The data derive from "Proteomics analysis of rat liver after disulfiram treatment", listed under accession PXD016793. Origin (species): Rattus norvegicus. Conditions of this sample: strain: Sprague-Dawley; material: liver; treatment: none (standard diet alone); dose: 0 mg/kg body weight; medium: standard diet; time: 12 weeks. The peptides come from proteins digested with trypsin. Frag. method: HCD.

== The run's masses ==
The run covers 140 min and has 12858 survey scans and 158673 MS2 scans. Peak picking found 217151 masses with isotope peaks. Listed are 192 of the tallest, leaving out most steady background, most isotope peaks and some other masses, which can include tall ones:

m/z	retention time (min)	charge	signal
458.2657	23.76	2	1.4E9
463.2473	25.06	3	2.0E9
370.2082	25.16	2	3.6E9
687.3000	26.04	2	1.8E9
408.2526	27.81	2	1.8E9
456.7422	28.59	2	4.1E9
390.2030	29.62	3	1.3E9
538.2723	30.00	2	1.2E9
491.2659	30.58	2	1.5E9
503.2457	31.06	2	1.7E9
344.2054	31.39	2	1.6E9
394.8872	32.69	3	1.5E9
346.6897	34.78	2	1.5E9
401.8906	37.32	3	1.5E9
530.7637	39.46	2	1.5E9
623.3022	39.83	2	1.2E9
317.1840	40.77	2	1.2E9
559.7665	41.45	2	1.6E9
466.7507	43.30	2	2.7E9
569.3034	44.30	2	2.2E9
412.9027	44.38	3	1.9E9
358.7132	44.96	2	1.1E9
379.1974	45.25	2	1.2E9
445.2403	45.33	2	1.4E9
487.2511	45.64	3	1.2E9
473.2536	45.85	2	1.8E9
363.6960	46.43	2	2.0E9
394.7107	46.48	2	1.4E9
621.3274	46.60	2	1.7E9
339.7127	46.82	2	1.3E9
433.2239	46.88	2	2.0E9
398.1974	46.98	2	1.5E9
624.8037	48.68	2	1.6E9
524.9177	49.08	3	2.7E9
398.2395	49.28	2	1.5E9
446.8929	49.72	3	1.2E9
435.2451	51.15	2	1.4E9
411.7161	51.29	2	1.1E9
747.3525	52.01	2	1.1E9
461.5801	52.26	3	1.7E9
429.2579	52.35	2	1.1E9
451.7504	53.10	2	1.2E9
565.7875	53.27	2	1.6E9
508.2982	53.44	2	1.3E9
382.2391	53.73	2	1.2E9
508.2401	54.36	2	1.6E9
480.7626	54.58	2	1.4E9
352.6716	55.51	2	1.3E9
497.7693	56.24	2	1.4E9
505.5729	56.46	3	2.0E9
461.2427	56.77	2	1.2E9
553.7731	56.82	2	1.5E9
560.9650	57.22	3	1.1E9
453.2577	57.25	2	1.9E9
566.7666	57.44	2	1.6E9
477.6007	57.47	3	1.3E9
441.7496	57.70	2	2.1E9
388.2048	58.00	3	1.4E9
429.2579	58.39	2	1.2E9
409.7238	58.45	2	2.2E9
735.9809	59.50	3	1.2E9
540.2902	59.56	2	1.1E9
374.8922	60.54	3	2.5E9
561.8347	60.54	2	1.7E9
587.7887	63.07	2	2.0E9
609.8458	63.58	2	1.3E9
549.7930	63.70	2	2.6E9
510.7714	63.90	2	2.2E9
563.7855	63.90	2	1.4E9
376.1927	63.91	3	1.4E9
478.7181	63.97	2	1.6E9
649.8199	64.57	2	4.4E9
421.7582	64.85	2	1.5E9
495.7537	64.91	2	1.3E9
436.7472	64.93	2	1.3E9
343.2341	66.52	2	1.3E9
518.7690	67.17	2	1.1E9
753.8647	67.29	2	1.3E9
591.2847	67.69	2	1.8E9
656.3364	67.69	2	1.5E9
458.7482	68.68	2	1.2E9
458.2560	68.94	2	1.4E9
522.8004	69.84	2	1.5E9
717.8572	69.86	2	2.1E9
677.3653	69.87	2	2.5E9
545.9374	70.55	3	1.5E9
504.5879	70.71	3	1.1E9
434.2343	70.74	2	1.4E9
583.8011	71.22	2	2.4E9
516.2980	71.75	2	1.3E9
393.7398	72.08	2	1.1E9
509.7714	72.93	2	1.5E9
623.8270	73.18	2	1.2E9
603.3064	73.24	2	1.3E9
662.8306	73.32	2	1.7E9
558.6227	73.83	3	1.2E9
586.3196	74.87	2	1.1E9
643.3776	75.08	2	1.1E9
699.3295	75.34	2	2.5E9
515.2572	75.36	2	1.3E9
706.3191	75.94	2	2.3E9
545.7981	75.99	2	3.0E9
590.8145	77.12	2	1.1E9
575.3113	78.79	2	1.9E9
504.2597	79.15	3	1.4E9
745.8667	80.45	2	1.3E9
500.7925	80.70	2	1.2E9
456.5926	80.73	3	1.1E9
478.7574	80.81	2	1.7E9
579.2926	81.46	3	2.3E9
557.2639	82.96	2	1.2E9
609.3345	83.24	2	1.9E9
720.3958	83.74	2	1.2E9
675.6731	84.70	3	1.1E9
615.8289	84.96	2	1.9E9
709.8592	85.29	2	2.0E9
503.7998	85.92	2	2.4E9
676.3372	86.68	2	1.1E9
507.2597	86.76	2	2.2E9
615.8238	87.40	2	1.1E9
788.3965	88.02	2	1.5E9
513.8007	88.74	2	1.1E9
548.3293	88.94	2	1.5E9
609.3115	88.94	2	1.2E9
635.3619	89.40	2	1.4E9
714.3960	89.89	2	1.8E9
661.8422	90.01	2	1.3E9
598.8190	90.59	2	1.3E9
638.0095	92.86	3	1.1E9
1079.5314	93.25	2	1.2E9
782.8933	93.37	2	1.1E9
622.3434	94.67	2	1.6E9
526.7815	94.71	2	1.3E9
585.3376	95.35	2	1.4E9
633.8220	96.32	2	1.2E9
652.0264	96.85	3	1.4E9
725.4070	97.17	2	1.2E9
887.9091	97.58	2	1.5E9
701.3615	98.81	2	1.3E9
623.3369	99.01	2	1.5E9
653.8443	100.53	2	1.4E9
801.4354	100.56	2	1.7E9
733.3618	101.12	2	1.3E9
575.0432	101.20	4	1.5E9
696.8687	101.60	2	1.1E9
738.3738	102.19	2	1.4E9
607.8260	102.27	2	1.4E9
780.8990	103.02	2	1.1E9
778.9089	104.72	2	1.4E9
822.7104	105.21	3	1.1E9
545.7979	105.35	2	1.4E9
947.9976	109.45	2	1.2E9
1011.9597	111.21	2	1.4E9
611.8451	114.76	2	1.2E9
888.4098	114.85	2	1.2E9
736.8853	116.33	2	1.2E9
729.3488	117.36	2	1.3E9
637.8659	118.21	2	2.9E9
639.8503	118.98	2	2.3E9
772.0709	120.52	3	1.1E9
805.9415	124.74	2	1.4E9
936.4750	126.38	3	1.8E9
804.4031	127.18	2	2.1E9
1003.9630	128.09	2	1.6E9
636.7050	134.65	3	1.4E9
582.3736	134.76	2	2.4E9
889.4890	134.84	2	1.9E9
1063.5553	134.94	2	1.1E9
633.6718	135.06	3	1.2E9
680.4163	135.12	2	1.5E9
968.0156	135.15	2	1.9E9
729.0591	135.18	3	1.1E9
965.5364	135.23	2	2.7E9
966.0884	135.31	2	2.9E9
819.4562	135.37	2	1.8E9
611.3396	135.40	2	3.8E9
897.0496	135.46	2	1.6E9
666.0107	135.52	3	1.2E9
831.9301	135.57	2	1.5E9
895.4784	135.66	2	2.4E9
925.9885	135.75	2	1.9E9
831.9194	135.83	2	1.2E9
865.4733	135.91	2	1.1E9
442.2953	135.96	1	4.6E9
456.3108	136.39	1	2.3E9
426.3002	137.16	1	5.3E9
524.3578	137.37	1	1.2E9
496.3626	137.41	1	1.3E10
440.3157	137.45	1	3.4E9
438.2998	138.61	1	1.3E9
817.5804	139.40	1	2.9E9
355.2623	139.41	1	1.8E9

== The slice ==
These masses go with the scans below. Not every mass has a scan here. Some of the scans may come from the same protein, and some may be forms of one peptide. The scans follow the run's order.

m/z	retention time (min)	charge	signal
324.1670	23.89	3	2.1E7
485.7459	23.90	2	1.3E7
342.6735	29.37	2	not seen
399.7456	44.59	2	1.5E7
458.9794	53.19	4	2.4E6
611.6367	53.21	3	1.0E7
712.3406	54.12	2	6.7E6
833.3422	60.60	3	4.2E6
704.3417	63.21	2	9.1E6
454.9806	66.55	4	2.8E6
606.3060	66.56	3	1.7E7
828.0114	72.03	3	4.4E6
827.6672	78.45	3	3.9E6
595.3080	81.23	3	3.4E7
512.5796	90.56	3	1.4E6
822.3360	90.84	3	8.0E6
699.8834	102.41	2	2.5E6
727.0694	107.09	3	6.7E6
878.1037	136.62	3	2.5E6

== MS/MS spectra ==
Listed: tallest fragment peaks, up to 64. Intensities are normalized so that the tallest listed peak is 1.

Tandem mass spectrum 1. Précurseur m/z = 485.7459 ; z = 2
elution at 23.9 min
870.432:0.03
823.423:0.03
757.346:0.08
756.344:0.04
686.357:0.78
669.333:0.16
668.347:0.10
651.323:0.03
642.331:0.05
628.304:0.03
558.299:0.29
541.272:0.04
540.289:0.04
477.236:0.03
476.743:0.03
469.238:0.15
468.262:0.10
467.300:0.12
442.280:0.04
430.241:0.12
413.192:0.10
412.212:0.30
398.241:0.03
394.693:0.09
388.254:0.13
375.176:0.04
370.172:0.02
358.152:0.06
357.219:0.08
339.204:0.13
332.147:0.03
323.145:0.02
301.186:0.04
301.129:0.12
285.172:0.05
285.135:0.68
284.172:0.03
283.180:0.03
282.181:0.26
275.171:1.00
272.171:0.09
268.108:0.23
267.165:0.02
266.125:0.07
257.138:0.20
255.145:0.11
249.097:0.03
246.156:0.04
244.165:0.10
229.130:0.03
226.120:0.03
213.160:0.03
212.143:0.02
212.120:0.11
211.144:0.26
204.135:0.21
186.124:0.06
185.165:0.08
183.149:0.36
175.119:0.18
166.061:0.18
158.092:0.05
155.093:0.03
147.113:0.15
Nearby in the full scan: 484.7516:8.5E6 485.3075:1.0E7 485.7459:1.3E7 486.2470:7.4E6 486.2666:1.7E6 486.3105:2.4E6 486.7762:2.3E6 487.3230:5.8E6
Rank 1: FHQQGTPR (prob. 0.99)
Protein: Lamin-B1 (Lmnb1, P70615)
Peak annotations: 686.36 y6, 285.14 b2, 412.21 y7^2+, 558.30 y5, 257.14 a2, 175.12 y1, 669.33 y6-NH3, 430.24 y4, 255.15 y2-NH3, 413.19 b3, 668.35 y6-H2O, 272.17 y2, 266.13 int(HQ), 158.09 y1-NH3, 541.27 y5-NH3, 540.29 y5-H2O, 476.74 p-H2O^2+, 477.24 p-NH3^2+, 823.42 y7

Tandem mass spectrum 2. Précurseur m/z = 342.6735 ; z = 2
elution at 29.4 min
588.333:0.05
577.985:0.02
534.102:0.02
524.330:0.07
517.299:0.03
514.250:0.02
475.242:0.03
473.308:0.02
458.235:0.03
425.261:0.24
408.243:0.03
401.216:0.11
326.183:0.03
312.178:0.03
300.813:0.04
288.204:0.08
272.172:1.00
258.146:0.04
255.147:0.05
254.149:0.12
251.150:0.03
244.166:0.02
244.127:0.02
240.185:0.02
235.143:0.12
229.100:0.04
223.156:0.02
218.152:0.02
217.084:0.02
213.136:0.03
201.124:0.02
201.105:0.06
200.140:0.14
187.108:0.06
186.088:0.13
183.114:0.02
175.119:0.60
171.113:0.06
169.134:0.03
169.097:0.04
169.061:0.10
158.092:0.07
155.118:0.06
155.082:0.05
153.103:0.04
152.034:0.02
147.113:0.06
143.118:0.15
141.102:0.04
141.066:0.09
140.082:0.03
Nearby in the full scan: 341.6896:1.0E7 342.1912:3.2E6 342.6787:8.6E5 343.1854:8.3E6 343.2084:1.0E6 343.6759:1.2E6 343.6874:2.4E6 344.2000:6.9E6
Rank 1: unidentified

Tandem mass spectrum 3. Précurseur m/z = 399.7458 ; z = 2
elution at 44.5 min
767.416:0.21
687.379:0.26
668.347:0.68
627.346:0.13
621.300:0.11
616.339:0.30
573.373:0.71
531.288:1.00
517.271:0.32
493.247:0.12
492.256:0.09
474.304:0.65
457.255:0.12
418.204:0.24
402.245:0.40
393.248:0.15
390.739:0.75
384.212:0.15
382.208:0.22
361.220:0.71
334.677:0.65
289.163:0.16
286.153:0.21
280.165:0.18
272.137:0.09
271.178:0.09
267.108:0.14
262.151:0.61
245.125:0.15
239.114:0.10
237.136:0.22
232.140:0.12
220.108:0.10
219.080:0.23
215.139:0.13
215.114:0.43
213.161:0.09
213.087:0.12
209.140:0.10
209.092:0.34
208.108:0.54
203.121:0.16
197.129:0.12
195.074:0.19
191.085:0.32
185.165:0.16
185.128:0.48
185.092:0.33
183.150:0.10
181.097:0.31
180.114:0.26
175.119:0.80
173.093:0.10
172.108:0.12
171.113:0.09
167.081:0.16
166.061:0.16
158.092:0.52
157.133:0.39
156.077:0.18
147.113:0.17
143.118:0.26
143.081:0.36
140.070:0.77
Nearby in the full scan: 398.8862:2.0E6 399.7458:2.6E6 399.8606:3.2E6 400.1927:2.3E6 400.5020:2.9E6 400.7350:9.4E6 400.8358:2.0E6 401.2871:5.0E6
Rank 1: QPVLVSR (prob. 0.99)
Protein: C-1-tetrahydrofolate synthase, cytoplasmic (Mthfd1, A0A8I5ZJK8)
Peak annotations: 175.12 y1, 390.74 p-H2O^2+, 361.22 y3, 573.37 y5, 474.30 y4, 262.15 y2, 208.11 b2-H2O, 158.09 y1-NH3, 209.09 b2-NH3, 245.13 y2-NH3

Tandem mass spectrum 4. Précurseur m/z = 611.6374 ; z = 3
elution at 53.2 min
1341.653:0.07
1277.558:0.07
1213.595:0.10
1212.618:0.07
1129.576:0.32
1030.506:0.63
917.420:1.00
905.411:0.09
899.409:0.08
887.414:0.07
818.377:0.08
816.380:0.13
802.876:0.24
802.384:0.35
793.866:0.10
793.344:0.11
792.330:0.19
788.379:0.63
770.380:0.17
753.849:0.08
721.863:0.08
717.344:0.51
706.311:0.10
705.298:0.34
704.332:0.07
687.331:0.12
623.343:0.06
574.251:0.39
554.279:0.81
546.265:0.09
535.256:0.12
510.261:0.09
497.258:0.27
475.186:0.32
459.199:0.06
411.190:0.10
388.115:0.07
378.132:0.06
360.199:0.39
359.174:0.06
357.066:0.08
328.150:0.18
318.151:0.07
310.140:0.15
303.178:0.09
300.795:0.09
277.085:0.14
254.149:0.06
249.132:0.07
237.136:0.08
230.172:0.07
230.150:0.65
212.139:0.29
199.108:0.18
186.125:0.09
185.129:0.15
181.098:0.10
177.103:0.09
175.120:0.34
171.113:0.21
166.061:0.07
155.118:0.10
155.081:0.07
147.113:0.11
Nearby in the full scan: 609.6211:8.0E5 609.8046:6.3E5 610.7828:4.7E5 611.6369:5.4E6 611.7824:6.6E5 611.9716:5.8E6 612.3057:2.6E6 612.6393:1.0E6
Rank 1: TKPTEM[+15.9949]VIEAYGHGQR (prob. 0.99)
Protein: Pyridoxal phosphate homeostasis protein (Plpbp, A0ABK0LN13)
Peak annotations: 917.42 y8, 554.28 y5, 230.15 b2, 788.38 y7, 1030.51 y9, 717.34 y6, 574.25 int(PTEM[+15.9949]V), 360.20 y3, 802.38 y14^2+, 175.12 y1, 475.19 int(PTEM[+15.9949]), 1129.58 y10, 212.14 b2-H2O, 497.26 y4, 171.11 int(PT-CO), 328.15 int(PTE), 199.11 int(PT), 770.38 y14-CH4SO^2+, 310.14 int(PTE-H2O), 277.09 int(EM[+15.9949]), 535.26 y14^3+, 181.10 int(PT-H2O), 793.87 y14-NH3^2+, 303.18 y2, 753.85 y13^2+, 899.41 y8-H2O, 249.13 y4^2+, 704.33 b6, 1341.65 y12-CH4SO, 1212.62 y11-CH4SO, 378.13 int(TEM[+15.9949]), 359.17 y6^2+

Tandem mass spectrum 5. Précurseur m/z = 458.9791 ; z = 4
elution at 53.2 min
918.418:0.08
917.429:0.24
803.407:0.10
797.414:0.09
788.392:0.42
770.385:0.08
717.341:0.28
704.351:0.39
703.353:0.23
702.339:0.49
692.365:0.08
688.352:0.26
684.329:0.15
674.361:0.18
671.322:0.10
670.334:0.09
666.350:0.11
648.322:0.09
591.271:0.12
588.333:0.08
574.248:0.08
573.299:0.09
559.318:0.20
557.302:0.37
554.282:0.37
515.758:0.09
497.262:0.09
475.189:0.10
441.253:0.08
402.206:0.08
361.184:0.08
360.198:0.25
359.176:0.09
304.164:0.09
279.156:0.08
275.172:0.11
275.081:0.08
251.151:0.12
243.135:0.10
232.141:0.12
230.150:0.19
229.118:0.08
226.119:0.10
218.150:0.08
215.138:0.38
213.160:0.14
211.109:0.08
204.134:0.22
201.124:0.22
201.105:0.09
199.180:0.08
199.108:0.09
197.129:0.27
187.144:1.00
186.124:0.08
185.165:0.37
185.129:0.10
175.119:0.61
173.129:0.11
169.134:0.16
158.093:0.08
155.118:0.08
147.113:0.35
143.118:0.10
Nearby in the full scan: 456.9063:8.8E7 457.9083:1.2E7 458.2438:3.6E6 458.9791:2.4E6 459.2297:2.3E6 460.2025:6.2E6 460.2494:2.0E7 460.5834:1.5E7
Same neutral mass as scan 4, at another charge and at about the same time. Recurring here: scan 4's y1, y3, y4, y5, y6, y6^2+, y7 and y8.
Rank 1: TKPTEM[+15.9949]VIEAYGHGQR (prob. 0.99)
Protein: Pyridoxal phosphate homeostasis protein (Plpbp, A0ABK0LN13)
Peak annotations: 175.12 y1, 788.39 y7, 557.30 b5, 554.28 y5, 717.34 y6, 360.20 y3, 917.43 y8, 230.15 b2, 475.19 int(PTEM[+15.9949]), 803.41 b7, 497.26 y4, 515.76 y9^2+, 359.18 y6^2+, 402.21 b7^2+, 158.09 y1-NH3

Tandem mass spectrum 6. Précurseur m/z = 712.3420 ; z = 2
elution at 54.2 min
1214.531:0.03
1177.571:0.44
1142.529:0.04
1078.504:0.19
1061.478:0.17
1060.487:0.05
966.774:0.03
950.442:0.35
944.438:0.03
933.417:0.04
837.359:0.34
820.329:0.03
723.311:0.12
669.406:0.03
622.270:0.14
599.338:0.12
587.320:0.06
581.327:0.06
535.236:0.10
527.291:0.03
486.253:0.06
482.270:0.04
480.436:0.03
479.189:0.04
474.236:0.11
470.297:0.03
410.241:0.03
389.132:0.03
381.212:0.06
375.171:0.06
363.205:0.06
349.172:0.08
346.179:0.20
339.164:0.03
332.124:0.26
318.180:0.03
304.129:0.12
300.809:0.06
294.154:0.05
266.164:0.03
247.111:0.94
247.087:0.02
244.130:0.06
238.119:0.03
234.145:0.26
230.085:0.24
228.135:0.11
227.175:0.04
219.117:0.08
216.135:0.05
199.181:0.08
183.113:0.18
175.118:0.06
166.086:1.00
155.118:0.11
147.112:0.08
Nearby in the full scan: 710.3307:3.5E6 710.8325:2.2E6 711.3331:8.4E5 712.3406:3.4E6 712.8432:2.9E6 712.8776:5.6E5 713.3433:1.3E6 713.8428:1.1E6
Rank 1: VM[+15.9949]VQINTSGEDSK (prob. 0.99)
Protein: Pyridoxal phosphate homeostasis protein (Plpbp, A0ABK0LN13)
Peak annotations: 247.11 b2, 1177.57 y11, 950.44 y9, 837.36 y8, 234.15 y2, 346.18 b3, 1078.50 y10, 183.11 b2-CH4SO, 1061.48 y10-NH3, 622.27 y6, 723.31 y7, 228.14 int(VQ), 474.24 b4, 535.24 y5, 219.12 a2, 147.11 y1, 349.17 y3, 375.17 int(M[+15.9949]VQ), 587.32 b5, 1060.49 y10-H2O, 216.14 y2-H2O, 933.42 y9-NH3, 820.33 y8-NH3, 318.18 a3, 389.13 int(SGED), 410.24 b4-CH4SO

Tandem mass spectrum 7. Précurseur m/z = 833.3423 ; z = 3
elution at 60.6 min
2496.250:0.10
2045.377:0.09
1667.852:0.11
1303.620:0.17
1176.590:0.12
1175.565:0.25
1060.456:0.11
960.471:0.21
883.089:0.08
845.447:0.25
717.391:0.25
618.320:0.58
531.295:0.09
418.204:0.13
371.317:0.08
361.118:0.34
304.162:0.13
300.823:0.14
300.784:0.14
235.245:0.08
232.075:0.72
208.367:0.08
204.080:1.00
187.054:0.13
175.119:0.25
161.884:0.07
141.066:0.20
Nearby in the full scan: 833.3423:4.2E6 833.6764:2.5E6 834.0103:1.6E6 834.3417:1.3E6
Rank 1: C[+57.0215]AEENC[+57.0215]FM[+15.9949]HQSQDQVSLNER (prob. 0.99)
Protein: Complement C3 (C3, P01026)
Peak annotations: 204.08 a2, 232.08 b2, 618.32 y5, 361.12 b3, 717.39 y6, 845.45 y7, 1175.57 y10, 175.12 y1, 960.47 y8, 1303.62 y11, 304.16 y2, 418.20 y3, 1060.46 y17-H2O^2+

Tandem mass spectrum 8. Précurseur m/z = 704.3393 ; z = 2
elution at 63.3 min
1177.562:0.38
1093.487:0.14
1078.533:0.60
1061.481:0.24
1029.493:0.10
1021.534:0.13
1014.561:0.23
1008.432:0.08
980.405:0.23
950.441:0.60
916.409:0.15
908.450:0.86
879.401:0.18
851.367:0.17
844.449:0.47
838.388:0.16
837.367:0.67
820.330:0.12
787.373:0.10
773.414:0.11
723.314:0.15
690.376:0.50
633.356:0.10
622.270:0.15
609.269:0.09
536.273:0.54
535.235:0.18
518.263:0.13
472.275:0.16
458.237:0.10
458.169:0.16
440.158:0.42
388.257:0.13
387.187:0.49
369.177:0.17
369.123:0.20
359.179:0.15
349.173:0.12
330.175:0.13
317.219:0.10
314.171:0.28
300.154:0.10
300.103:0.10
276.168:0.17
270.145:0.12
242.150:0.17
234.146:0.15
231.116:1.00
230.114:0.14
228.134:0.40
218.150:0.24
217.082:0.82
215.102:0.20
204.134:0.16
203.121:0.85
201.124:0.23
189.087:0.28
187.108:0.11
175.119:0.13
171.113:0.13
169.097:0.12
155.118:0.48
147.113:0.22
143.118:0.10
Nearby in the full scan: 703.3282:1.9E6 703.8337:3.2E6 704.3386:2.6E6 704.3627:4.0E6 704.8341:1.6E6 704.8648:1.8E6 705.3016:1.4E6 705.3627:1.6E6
Compared with scan 6, this peptide measures about 16.01 Da lighter. Shared peaks include that scan's y2, y3, y5, y6, y7, y8, y9 and y11. Shifted by that mass: scan 6's b4 to 458.24.
Rank 1: VMVQINTSGEDSK (prob. 0.90)
Protein: Pyridoxal phosphate homeostasis protein (Plpbp, A0ABK0LN13)
Peak annotations: 231.12 b2, 203.12 a2, 837.37 y8, 950.44 y9, 1177.56 y11, 1061.48 y10-NH3, 147.11 y1, 535.24 y5, 723.31 y7, 622.27 y6, 234.15 y2, 349.17 y3, 820.33 y8-NH3, 458.24 b4
Looks chimeric with: VDVLENQAM[+15.9949]DTR, 2+, precursor 703.83. Ions: 175.12 y1, 215.10 b2, 276.17 y2, 314.17 b3, 609.27 y5, 851.37 y7, 980.41 y8, 1093.49 y9

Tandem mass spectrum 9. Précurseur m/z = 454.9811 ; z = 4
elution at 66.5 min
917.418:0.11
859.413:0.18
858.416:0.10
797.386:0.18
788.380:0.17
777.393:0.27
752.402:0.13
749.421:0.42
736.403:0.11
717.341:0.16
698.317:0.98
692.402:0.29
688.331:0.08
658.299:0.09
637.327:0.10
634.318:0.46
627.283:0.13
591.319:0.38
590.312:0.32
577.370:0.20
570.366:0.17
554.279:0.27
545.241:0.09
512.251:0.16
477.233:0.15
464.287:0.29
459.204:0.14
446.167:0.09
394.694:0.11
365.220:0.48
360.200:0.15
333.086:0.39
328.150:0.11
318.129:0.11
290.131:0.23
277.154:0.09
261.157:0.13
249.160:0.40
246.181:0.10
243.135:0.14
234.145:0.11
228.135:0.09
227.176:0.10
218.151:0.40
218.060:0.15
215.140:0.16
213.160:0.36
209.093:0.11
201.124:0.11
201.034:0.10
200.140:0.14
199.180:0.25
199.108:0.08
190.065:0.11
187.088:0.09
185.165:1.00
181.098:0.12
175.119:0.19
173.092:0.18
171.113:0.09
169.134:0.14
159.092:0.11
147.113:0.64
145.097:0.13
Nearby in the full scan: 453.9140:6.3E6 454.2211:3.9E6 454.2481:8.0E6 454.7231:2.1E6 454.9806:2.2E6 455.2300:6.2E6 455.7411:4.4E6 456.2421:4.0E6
Against scan 5, this peptide measures about 15.99 Da lighter. The peaks in common include that scan's y1, y3, y5, y6, y7 and y8.
Rank 1: TKPTEMVIEAYGHGQR (prob. 0.90)
Protein: Pyridoxal phosphate homeostasis protein (Plpbp, A0ABK0LN13)
Peak annotations: 554.28 y5, 175.12 y1, 788.38 y7, 717.34 y6, 360.20 y3, 917.42 y8, 394.69 y7^2+, 688.33 b6

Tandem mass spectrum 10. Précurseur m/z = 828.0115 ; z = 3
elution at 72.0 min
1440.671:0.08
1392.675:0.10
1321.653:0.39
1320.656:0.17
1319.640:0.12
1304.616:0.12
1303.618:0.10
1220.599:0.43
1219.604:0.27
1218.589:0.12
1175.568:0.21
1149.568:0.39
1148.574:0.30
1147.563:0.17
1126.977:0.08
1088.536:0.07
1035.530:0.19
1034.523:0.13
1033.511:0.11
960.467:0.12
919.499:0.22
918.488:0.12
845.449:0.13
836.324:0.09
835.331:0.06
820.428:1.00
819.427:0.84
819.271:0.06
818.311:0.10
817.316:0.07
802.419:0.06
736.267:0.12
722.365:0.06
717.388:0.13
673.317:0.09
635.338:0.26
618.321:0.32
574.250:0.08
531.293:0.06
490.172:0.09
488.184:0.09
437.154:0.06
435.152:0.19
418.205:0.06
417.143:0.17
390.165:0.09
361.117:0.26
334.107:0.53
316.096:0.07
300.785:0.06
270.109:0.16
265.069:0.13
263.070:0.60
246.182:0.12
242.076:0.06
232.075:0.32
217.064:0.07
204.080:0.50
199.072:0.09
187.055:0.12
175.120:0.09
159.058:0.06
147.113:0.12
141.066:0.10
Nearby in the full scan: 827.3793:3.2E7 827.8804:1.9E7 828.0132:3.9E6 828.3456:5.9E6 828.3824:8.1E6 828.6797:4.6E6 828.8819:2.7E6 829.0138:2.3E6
Against scan 7, this peptide measures about 15.99 Da lighter. Recurring here: scan 7's y1, y3, y5, y6, y7, y8, y10 and y11.
Rank 1: C[+57.0215]AEENC[+57.0215]FMHQSQDQVSLNER (prob. 0.99)
Protein: Complement C3 (C3, P01026)
Peak annotations: 204.08 a2, 618.32 y5, 232.08 b2, 361.12 b3, 1175.57 y10, 845.45 y7, 717.39 y6, 960.47 y8, 1304.62 y11 M+1, 1303.62 y11, 175.12 y1, 1440.67 y12, 1088.54 y9, 418.21 y3, 531.29 y4
Looks chimeric with: M[+15.9949]DATANDVPSPYEVK, 2+, precursor 826.88. Ions: 147.11 y1, 246.18 y2, 263.07 b2, 334.11 b3, 435.15 b4, 635.34 y5, 819.43 y7, 918.49 y8, 1147.56 y10, 1319.64 y12

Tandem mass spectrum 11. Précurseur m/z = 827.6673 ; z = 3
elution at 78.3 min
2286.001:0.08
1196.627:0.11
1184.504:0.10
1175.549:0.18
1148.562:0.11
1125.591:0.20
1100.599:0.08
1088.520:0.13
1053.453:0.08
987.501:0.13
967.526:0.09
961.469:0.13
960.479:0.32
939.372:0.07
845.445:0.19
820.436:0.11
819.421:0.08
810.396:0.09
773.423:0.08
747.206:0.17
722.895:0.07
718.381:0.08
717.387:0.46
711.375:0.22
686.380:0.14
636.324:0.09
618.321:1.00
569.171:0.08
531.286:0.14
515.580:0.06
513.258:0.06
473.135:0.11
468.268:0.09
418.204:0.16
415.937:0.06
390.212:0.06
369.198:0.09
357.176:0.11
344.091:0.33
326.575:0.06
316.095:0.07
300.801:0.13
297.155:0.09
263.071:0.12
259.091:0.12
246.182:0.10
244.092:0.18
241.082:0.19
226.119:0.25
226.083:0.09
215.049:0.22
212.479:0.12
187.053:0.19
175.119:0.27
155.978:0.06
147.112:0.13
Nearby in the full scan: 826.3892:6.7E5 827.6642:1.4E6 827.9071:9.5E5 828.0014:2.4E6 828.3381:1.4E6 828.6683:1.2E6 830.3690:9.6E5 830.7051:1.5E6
Relative to scan 7, the neutral mass is about 17.03 Da lighter. Shared peaks include that scan's y1, y3, y5, y6, y7 and y8. Moved by the same mass: scan 7's b2 to 215.05, b3 to 344.09.
Rank 1: C[+39.9949]AEENC[+57.0215]FM[+15.9949]HQSQDQVSLNER (prob. 0.70)
Protein: Complement C3 (C3, P01026), if the peptide is right
Peak annotations: 618.32 y5, 717.39 y6, 344.09 b3, 960.48 y8, 175.12 y1, 215.05 b2, 187.05 a2, 241.08 int(EE-H2O), 845.45 y7, 244.09 int(EN), 747.21 b6, 418.20 y3, 531.29 y4, 1088.52 y9, 259.09 int(EE), 473.14 b4, 357.18 int(LNE), 226.08 int(EN-H2O), 569.17 b5-H2O, 316.10 a3

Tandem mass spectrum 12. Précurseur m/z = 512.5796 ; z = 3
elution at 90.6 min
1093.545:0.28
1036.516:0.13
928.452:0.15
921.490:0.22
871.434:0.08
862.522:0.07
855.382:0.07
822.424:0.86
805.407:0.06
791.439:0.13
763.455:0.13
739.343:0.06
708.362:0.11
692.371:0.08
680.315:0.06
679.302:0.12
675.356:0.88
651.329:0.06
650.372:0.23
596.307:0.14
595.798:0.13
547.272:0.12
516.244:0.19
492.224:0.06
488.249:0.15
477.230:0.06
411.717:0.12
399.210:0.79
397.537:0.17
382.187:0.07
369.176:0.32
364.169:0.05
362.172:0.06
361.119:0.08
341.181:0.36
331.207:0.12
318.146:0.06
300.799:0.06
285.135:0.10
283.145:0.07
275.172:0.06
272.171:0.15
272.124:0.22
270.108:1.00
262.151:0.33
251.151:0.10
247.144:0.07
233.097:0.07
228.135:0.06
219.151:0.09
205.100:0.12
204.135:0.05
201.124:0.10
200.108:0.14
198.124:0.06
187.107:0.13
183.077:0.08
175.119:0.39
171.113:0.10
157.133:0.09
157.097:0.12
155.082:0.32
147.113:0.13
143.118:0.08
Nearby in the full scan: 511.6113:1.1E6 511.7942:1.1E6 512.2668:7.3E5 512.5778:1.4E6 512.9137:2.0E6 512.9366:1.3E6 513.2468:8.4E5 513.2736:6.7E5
Rank 1: ETPDGDFKTC[+57.0215]PLR (prob. 0.40)
Protein: DnaJ (Hsp40) homolog, subfamily A, member 2, isoform CRA_a (Dnaja2, A6KDD5), if the peptide is right
Peak annotations: 175.12 y1, 1093.55 y9, 921.49 y7, 1036.52 y8, 547.27 y9^2+

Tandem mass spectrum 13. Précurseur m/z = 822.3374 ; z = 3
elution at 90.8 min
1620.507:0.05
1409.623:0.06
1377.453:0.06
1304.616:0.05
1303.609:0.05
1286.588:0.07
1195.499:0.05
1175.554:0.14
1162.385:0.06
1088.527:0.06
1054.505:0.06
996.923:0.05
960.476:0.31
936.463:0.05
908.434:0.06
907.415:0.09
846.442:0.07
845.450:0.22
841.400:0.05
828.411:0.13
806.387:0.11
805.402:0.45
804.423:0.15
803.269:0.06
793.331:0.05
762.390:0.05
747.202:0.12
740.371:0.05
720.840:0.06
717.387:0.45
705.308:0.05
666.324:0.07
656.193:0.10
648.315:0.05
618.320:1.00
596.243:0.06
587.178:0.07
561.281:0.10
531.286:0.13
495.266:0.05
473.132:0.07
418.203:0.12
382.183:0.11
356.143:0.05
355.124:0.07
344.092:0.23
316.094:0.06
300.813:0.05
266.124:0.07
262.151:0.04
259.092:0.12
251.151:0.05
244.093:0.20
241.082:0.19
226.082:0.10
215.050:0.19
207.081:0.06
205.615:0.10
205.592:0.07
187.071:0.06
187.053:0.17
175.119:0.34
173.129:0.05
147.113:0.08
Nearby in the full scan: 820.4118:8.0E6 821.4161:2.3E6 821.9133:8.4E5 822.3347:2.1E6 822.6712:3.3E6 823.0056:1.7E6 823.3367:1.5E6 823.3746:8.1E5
Relative to scan 10, this peptide measures about 17.02 Da lighter. The peaks in common include that scan's y4, y5, y6, y7, y8, y9, y10 and y11. Shifted by that mass: scan 10's b2 to 215.05, b3 to 344.09.
Rank 1: C[+39.9949]AEENC[+57.0215]FMHQSQDQVSLNER (prob. 0.75)
Protein: Complement C3 (C3, P01026), if the peptide is right
Peak annotations: 618.32 y5, 717.39 y6, 175.12 y1, 960.48 y8, 344.09 b3, 845.45 y7, 244.09 int(EN), 215.05 b2, 241.08 int(EE-H2O), 187.05 a2, 1175.55 y10, 531.29 y4, 828.41 y7-NH3, 259.09 int(EE), 418.20 y3, 747.20 b6, 226.08 int(EN-H2O), 473.13 b4, 587.18 b5, 1286.59 y11-NH3, 266.12 int(HQ), 316.09 a3, 1162.39 b9, 720.84 y12^2+, 1377.45 b11, 1088.53 y9, 1304.62 y11 M+1, 1303.61 y11, 996.92 y16^2+

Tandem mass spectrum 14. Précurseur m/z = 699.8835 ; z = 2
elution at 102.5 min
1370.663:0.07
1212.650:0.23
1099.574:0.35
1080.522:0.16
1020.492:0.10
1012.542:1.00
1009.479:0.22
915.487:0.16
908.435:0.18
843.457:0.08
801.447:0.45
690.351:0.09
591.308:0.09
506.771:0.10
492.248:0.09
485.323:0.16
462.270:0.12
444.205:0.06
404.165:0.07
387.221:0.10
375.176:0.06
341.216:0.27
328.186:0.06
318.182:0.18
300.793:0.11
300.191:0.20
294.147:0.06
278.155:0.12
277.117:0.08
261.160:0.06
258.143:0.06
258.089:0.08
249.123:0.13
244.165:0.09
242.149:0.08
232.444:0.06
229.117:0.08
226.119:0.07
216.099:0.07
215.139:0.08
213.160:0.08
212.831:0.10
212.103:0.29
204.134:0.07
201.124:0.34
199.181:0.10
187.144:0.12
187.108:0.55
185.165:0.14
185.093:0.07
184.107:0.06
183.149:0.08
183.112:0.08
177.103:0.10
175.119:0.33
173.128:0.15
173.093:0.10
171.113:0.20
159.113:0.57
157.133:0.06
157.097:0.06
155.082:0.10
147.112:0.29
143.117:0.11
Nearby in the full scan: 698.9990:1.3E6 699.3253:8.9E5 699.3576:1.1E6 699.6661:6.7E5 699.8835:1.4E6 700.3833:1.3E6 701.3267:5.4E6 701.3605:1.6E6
Rank 1: SVLSPNPLELSSR (prob. 0.99)
Protein: Biotinidase (Btd, Q5FVF9)
Peak annotations: 1012.54 y9, 159.11 a2, 187.11 b2, 801.45 y7, 1099.57 y10, 201.12 int(LS), 175.12 y1, 212.10 int(PN), 1212.65 y11, 300.19 b3, 915.49 y8, 173.13 int(LS-CO), 185.17 int(VL-CO), 462.27 y4, 387.22 b4, 506.77 y9^2+, 591.31 y5, 213.16 int(VL), 183.11 int(LS-H2O), 185.09 int(SP), 157.10 int(SP-CO), 184.11 int(PN-CO)

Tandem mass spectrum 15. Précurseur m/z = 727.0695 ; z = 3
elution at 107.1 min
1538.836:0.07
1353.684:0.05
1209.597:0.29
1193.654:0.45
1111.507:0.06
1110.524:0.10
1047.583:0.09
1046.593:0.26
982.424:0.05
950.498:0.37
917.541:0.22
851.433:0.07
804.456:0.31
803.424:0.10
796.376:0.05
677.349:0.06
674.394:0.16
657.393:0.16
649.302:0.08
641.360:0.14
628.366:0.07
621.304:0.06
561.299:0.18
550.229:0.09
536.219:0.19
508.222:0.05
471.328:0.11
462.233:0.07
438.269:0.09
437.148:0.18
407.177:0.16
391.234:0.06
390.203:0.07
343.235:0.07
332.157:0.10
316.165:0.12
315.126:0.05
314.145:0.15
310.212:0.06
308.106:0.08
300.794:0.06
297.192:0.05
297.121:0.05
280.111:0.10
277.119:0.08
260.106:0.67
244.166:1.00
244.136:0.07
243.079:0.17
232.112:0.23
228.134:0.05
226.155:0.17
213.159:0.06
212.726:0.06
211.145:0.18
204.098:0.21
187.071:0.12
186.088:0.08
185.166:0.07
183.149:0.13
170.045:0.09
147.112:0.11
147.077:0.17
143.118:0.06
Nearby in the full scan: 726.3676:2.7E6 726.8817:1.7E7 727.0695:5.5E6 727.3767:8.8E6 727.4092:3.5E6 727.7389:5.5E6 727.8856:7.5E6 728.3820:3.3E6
Rank 1: KPAPDKTTIDLTASVPLVQGQ (prob. 0.90)
Protein: Pyridoxal phosphate homeostasis protein (Plpbp, A0ABK0LN13)
Peak annotations: 204.10 y2, 226.16 b2, 147.08 y1, 314.15 y3-H2O, 641.36 y6, 187.07 y2-NH3, 332.16 y3, 186.09 y2-H2O, 1538.84 b15, 297.19 b3, 315.13 y3-NH3
Looks chimeric with: VC[+57.0215]FELFADKVPK, 2+, precursor 726.88. Ions: 147.11 y1, 244.17 y2, 260.11 b2, 343.24 y3, 407.18 b3, 471.33 y4, 536.22 b4, 649.30 b5, 657.39 y6, 796.38 b6, 917.54 y8, 1046.59 y9, 1110.52 b9, 1193.65 y10, 1209.60 b10, 1353.68 y11

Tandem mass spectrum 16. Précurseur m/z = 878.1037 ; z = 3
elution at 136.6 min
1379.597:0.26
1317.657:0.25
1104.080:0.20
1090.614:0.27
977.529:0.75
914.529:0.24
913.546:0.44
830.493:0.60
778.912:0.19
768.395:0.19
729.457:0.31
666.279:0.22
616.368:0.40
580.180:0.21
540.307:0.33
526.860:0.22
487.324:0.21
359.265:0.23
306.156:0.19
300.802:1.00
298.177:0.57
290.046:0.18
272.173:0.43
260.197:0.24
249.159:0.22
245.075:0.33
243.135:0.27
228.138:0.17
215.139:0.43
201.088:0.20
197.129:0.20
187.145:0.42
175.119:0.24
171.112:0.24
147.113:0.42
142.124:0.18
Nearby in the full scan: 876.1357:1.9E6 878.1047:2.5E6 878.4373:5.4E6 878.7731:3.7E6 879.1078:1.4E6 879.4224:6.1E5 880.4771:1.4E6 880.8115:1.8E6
Rank 1: LTTIELSDDFDEYIM[+15.9949]TIEQVIK (prob. 0.99)
Protein: Complement C3 (C3, P01026)
Peak annotations: 977.53 y8, 830.49 y7, 298.18 b3-H2O, 215.14 b2, 187.15 a2, 147.11 y1, 616.37 y5, 540.31 b5-H2O, 245.08 int(DE), 729.46 y6, 1090.61 y9, 243.14 int(IE), 1379.60 b12, 260.20 y2, 359.27 y3, 487.32 y4, 197.13 b2-H2O

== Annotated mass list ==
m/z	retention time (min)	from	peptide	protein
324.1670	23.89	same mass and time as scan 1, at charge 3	FHQQGTPR	Lmnb1
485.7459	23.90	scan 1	FHQQGTPR	Lmnb1
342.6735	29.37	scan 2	unknown	-
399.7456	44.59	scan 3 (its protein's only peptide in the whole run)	QPVLVSR	Mthfd1 (rests on one peptide)
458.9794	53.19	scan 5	TKPTEM[+15.9949]VIEAYGHGQR	Plpbp
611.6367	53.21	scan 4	TKPTEM[+15.9949]VIEAYGHGQR	Plpbp
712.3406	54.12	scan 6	VM[+15.9949]VQINTSGEDSK	Plpbp
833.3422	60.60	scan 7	C[+57.0215]AEENC[+57.0215]FM[+15.9949]HQSQDQVSLNER	C3
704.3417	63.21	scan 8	VMVQINTSGEDSK	Plpbp
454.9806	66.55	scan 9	TKPTEMVIEAYGHGQR	Plpbp
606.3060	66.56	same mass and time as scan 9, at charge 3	TKPTEMVIEAYGHGQR	Plpbp
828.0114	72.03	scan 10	C[+57.0215]AEENC[+57.0215]FMHQSQDQVSLNER	C3
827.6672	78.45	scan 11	C[+39.9949]AEENC[+57.0215]FM[+15.9949]HQSQDQVSLNER (uncertain)	C3, if the peptide is right
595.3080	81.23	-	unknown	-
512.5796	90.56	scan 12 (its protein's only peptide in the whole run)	ETPDGDFKTC[+57.0215]PLR (only a guess)	Dnaja2, if the peptide is right (rests on one peptide)
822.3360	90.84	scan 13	C[+39.9949]AEENC[+57.0215]FMHQSQDQVSLNER (uncertain)	C3, if the peptide is right
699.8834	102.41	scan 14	SVLSPNPLELSSR	Btd
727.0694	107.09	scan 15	KPAPDKTTIDLTASVPLVQGQ	Plpbp
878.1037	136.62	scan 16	LTTIELSDDFDEYIM[+15.9949]TIEQVIK	C3

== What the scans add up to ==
- Scans 4, 5, 6, 8, 9 and 15: 3 peptides of Pyridoxal phosphate homeostasis protein (Plpbp, A0ABK0LN13). These scans cover residues 48-63, 141-153 and 277-297 of its 297 residues.
- Scans 7, 10 and 16: 2 peptides of Complement C3 (C3, P01026). These scans cover residues 1513-1532 and 1549-1570 of its 1663 residues. Scans 11 and 13 may belong here too.